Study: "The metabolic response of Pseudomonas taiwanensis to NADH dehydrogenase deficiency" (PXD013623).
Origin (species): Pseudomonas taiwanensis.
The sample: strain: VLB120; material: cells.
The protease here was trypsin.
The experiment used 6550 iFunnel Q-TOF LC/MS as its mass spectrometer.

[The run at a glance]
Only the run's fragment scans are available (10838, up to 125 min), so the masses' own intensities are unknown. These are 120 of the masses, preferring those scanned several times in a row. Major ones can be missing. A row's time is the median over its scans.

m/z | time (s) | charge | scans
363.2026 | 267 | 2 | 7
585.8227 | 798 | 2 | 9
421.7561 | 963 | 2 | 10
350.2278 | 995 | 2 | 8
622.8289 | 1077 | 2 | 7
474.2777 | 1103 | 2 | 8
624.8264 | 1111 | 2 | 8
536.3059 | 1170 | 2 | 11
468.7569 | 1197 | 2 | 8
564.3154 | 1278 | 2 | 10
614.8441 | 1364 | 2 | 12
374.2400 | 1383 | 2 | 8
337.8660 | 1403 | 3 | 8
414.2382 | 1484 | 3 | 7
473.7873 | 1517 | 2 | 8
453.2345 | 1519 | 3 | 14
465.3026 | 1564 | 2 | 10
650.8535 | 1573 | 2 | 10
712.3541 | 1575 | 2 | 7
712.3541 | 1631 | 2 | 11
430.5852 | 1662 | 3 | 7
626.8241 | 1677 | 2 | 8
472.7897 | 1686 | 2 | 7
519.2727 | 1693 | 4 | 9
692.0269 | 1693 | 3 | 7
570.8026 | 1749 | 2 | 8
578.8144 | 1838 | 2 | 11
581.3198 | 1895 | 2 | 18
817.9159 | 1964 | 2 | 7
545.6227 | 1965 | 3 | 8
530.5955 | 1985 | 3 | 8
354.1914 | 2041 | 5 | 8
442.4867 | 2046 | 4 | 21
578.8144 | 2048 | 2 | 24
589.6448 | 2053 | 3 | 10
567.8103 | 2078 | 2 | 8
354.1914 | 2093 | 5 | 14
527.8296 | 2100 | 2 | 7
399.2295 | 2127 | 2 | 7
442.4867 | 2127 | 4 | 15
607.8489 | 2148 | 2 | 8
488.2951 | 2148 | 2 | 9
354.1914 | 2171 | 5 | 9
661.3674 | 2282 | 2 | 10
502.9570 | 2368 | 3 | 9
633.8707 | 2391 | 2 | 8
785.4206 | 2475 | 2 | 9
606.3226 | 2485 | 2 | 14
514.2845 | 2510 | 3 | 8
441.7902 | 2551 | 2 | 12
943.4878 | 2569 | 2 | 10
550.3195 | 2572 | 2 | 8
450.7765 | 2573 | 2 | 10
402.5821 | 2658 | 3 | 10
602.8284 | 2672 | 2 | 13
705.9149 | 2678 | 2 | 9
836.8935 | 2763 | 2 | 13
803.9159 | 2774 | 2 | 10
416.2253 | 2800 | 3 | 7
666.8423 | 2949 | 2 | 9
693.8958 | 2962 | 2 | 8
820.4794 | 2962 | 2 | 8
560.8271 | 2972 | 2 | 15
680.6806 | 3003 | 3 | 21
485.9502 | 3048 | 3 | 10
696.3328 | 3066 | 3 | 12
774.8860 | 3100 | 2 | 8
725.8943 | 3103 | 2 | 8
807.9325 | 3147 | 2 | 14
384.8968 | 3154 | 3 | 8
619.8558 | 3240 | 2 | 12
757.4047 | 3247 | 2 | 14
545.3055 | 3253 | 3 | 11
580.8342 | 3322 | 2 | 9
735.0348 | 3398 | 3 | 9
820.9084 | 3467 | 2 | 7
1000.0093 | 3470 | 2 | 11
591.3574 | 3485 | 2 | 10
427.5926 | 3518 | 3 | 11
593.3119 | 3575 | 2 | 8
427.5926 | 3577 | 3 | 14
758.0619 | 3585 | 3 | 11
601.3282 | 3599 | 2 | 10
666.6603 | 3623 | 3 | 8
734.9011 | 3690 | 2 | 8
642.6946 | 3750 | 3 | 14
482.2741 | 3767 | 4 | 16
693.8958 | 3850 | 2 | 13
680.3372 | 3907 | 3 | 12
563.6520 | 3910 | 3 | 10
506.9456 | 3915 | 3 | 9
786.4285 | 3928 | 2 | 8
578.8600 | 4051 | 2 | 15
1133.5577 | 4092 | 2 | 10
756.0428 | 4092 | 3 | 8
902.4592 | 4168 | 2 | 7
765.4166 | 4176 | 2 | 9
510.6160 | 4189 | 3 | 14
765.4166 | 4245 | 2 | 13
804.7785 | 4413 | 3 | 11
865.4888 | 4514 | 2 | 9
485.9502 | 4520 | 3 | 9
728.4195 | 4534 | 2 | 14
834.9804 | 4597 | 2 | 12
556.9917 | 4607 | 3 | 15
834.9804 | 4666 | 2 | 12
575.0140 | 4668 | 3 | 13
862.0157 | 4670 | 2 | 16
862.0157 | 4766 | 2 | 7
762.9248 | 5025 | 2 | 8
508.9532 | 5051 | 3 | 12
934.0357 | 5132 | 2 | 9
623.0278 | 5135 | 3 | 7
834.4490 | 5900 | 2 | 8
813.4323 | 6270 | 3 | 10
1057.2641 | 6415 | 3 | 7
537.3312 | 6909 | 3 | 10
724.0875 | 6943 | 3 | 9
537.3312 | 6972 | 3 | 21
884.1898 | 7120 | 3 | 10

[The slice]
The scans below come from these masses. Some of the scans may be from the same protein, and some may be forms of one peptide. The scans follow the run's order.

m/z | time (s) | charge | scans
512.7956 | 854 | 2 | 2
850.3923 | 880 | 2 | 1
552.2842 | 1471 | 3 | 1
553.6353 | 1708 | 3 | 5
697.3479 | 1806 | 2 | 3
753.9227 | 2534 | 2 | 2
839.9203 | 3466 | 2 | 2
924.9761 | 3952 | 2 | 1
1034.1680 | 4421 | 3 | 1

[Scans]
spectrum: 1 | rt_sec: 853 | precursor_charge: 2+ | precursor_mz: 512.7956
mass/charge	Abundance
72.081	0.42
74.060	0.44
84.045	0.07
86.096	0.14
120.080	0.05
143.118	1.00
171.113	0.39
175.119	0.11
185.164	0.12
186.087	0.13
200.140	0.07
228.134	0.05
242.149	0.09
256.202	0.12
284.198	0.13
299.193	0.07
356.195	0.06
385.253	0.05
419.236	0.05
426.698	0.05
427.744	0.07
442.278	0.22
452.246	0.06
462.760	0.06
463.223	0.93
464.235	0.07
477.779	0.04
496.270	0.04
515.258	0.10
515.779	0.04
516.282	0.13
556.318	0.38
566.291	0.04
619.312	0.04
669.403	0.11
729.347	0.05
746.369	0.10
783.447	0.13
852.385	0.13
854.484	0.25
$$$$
Ion assignments:
175.119: y1
385.253: y3
442.278: y4
556.318: y5
669.403: y6
783.447: y7
854.484: y8
427.744: y8²⁺
171.113: b2
242.149: b3
356.195: b4
419.236: y8-NH3²⁺
452.246: b5-NH3
566.291: b6-NH3
143.118: a2
186.087: internal AN
200.140: internal NI-CO
228.134: internal NI
72.081: imm. V
86.096: imm. L/I
ID: AVANINGPIR
Conf.: very high

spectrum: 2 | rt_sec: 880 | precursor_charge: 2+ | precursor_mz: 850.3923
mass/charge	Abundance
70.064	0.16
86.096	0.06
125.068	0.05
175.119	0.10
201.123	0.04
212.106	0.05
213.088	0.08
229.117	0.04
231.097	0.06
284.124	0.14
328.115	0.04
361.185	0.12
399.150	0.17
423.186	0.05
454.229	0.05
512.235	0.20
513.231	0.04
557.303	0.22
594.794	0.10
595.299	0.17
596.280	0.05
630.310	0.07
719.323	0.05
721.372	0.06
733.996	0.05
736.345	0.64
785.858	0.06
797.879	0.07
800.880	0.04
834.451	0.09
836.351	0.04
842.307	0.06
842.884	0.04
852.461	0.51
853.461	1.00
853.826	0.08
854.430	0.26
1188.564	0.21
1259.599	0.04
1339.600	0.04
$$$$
Ion assignments:
175.119: y1
361.185: y3
557.303: y5
1188.564: y10
594.794: y10²⁺
1259.599: y11
630.310: y11²⁺
736.345: y13²⁺
229.117: b2
512.235: b5
1339.600: b12
423.186: b4-H2O
201.123: a2
284.124: internal PDA
328.115: internal DPD
399.150: internal DPDA
70.064: imm. P
86.096: imm. L/I
ID: IDPDAPNEQYPVGER
Conf.: high

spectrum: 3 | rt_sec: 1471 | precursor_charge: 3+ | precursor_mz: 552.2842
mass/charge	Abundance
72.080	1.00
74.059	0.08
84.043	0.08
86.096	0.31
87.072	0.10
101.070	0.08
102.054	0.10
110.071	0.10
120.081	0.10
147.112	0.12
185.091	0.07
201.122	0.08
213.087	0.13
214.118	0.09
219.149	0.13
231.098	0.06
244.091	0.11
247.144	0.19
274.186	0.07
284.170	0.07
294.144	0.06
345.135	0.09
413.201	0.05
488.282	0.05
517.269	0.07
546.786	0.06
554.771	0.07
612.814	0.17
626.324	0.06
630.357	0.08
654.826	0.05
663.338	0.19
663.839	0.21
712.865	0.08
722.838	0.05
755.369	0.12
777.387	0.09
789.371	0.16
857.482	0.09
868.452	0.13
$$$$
Ion assignments:
147.112: y1
74.059: y1²⁺
284.170: y2
626.324: y5
755.369: y6
868.452: y7
612.814: y10²⁺
663.338: y11²⁺
712.865: y12²⁺
231.098: b2
546.786: y9-NH3²⁺
654.826: y11-NH3²⁺
213.087: b2-H2O
413.201: b4-H2O
102.054: a1
201.122: internal TV
244.091: internal DQ
72.080: imm. V
84.043: imm. E-H2O
86.096: imm. L/I
101.070: imm. Q
110.071: imm. H
663.839: y11²⁺ M+1
ID: ETVTDQLLEDQVHK
Conf.: high

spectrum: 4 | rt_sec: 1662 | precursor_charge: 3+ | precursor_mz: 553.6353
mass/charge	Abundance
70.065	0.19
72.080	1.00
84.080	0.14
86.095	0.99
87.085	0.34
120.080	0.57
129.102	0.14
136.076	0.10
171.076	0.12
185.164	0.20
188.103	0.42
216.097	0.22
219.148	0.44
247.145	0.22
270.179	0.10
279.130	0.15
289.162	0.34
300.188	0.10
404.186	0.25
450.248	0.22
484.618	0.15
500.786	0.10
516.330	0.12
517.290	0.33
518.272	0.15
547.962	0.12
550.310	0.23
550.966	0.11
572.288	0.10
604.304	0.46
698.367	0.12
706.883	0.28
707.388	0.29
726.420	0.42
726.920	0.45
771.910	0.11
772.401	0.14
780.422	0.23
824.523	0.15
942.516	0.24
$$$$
Ion assignments: nothing assigned
ID: unassigned

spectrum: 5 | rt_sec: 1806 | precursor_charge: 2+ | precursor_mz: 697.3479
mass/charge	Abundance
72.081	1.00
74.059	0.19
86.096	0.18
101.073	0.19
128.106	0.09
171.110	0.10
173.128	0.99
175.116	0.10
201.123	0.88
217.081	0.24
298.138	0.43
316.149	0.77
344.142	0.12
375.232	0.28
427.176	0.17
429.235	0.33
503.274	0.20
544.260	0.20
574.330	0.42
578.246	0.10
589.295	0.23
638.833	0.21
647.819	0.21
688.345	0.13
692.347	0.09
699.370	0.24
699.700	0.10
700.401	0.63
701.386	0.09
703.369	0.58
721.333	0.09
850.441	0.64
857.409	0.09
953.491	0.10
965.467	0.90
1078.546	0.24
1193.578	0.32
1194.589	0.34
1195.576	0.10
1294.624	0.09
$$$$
Ion assignments:
175.116: y1
375.232: y3
574.330: y5
703.369: y6
850.441: y7
965.467: y8
1078.546: y9
1193.578: y10
1294.624: y11
647.819: y11²⁺
201.123: b2
316.149: b3
429.235: b4
544.260: b5
298.138: b3-H2O
173.128: a2
688.345: precursor-H2O²⁺
217.081: internal TD
344.142: internal DLD
72.081: imm. V
74.059: imm. T
86.096: imm. L/I
1194.589: y10 M+1
ID: VTDLDFEAQSIR
Conf.: very high

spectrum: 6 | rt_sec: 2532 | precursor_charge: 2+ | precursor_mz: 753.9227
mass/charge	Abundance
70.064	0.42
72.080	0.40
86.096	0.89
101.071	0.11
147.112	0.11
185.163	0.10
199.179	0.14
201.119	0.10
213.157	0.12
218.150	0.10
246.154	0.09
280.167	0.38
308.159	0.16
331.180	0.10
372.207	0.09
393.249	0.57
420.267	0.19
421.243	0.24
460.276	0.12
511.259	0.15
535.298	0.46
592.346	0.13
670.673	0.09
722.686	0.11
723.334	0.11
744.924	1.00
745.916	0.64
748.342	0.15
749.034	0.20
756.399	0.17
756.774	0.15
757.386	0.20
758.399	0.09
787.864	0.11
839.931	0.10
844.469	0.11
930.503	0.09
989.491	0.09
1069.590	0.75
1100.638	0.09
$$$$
Ion assignments:
147.112: y1
218.150: y2
460.276: y4
1069.590: y10
535.298: y10²⁺
592.346: b6
308.159: b3-NH3
421.243: b4-NH3
930.503: b9-H2O
101.071: a1
744.924: precursor-H2O²⁺
70.064: imm. P
72.080: imm. V
86.096: imm. L/I
ID: QPVLPGDQLVLEAK
Conf.: high

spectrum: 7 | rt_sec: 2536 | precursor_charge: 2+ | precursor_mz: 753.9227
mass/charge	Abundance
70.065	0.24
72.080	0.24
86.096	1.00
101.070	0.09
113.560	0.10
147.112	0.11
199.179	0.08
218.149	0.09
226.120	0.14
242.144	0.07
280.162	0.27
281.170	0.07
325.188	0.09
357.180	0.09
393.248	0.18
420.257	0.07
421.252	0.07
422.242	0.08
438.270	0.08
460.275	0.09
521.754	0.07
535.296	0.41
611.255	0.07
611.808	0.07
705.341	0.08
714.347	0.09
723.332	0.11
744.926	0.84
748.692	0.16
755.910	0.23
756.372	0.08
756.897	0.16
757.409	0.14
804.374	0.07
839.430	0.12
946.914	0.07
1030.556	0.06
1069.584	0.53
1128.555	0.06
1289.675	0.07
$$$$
Same precursor as scan 6 and at about the same time. Recurring here: scan 6's y1, y2, y4, y10 and y10²⁺.
Ion assignments:
147.112: y1
218.149: y2
460.275: y4
1069.584: y10
535.296: y10²⁺
226.120: b2
325.188: b3
438.270: b4
420.257: b4-H2O
1030.556: b10-NH3
101.070: a1
744.926: precursor-H2O²⁺
70.065: imm. P
72.080: imm. V
86.096: imm. L/I
ID: QPVLPGDQLVLEAK
Conf.: high

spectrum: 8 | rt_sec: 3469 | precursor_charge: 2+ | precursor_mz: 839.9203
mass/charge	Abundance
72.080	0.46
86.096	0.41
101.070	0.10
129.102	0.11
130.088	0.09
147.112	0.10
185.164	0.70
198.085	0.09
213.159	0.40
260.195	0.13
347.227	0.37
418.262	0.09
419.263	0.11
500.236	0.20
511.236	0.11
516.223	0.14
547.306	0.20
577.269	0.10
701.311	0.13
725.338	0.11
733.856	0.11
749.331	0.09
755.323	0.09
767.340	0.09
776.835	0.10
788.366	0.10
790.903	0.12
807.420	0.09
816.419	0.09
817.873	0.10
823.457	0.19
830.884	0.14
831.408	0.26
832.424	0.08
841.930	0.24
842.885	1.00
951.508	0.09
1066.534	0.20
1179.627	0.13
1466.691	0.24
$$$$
Ion assignments:
147.112: y1
260.195: y2
347.227: y3
418.262: y4
547.306: y5
823.457: y7
951.508: y8
1066.534: y9
1179.627: y10
1466.691: y13
733.856: y13²⁺
213.159: b2
500.236: b5
129.102: y1-H2O
130.088: y1-NH3
725.338: y13-NH3²⁺
185.164: a2
831.408: precursor-NH3²⁺
72.080: imm. V
86.096: imm. L/I
101.070: imm. Q
ID: VLDGDLDQYLEASLK
Conf.: very high

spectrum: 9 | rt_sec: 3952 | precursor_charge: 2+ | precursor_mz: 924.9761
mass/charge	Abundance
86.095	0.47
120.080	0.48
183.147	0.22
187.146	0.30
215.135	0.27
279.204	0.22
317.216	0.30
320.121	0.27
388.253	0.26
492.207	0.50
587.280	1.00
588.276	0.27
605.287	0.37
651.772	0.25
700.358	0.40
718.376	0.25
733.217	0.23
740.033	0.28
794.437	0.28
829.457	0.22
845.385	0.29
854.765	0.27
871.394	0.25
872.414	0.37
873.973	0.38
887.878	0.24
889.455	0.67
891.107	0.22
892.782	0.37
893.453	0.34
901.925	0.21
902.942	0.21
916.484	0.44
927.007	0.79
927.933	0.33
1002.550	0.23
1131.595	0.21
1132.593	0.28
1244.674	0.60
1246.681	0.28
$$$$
Ion assignments:
317.216: y3
388.253: y4
889.455: y9
1002.550: y10
1131.595: y11
1244.674: y12
320.121: b3
492.207: b5
605.287: b6
718.376: b7
587.280: b6-H2O
700.358: b7-H2O
916.484: precursor-NH3²⁺
86.095: imm. L/I
120.080: imm. F
1132.593: y11 M+1
ID: GFDATIIELSEGEVAGIK
Conf.: high

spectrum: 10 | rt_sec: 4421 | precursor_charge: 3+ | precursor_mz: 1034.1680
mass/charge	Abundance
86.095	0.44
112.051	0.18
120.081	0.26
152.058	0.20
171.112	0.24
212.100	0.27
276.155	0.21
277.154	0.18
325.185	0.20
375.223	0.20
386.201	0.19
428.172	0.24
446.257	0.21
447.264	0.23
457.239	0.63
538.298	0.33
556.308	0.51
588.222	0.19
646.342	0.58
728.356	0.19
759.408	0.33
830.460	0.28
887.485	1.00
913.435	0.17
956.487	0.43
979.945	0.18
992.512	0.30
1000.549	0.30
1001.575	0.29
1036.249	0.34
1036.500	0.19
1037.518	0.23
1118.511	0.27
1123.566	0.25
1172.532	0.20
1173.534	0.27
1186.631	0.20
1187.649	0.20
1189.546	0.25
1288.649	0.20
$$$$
Ion assignments:
276.155: y2
375.223: y3
446.257: y4
646.342: y6
830.460: y8
887.485: y9
1186.631: y12
956.487: y19²⁺
171.112: b2
386.201: b4
457.239: b5
556.308: b6
728.356: b8
1118.511: b12
1189.546: b13
538.298: b6-H2O
1172.532: b13-NH3
325.185: internal PNL
86.095: imm. L/I
120.081: imm. F
1173.534: b13-NH3 M+1
ID: GLNTAVGDEGGFAPNLASNEDALGAIAEAVEK
Conf.: high

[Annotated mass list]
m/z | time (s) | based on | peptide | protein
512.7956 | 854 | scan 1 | AVANINGPIR | eno
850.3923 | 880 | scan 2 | IDPDAPNEQYPVGER | nuoB
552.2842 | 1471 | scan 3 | ETVTDQLLEDQVHK | nuoB
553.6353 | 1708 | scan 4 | unlabelled | -
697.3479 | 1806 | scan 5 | VTDLDFEAQSIR | fabZ
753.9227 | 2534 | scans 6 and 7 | QPVLPGDQLVLEAK | fabZ
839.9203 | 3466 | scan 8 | VLDGDLDQYLEASLK | prfB
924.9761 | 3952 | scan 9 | GFDATIIELSEGEVAGIK | prfB
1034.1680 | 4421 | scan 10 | GLNTAVGDEGGFAPNLASNEDALGAIAEAVEK | eno

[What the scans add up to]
- Scans 1 and 10: 2 peptides of Enolase (eno, A0A7L9GMD1). These scans cover residues 67-76 and 201-232 of its 429 residues.
- Scans 2 and 3: 2 peptides of NADH-quinone oxidoreductase subunit B (nuoB, A0ABR6V0Z1). These scans cover residues 8-36 of its 225 residues.
- Scans 5, 6 and 7: 2 peptides of 3-hydroxyacyl-[acyl-carrier-protein] dehydratase FabZ (fabZ, A0A7L9GMF5). These scans cover residues 23-34 and 99-112 of its 146 residues.
- Scans 8 and 9: 2 peptides of Peptide chain release factor 2 (prfB, A0ABR6V5M7). These scans cover residues 159-176 and 347-361 of its 364 residues.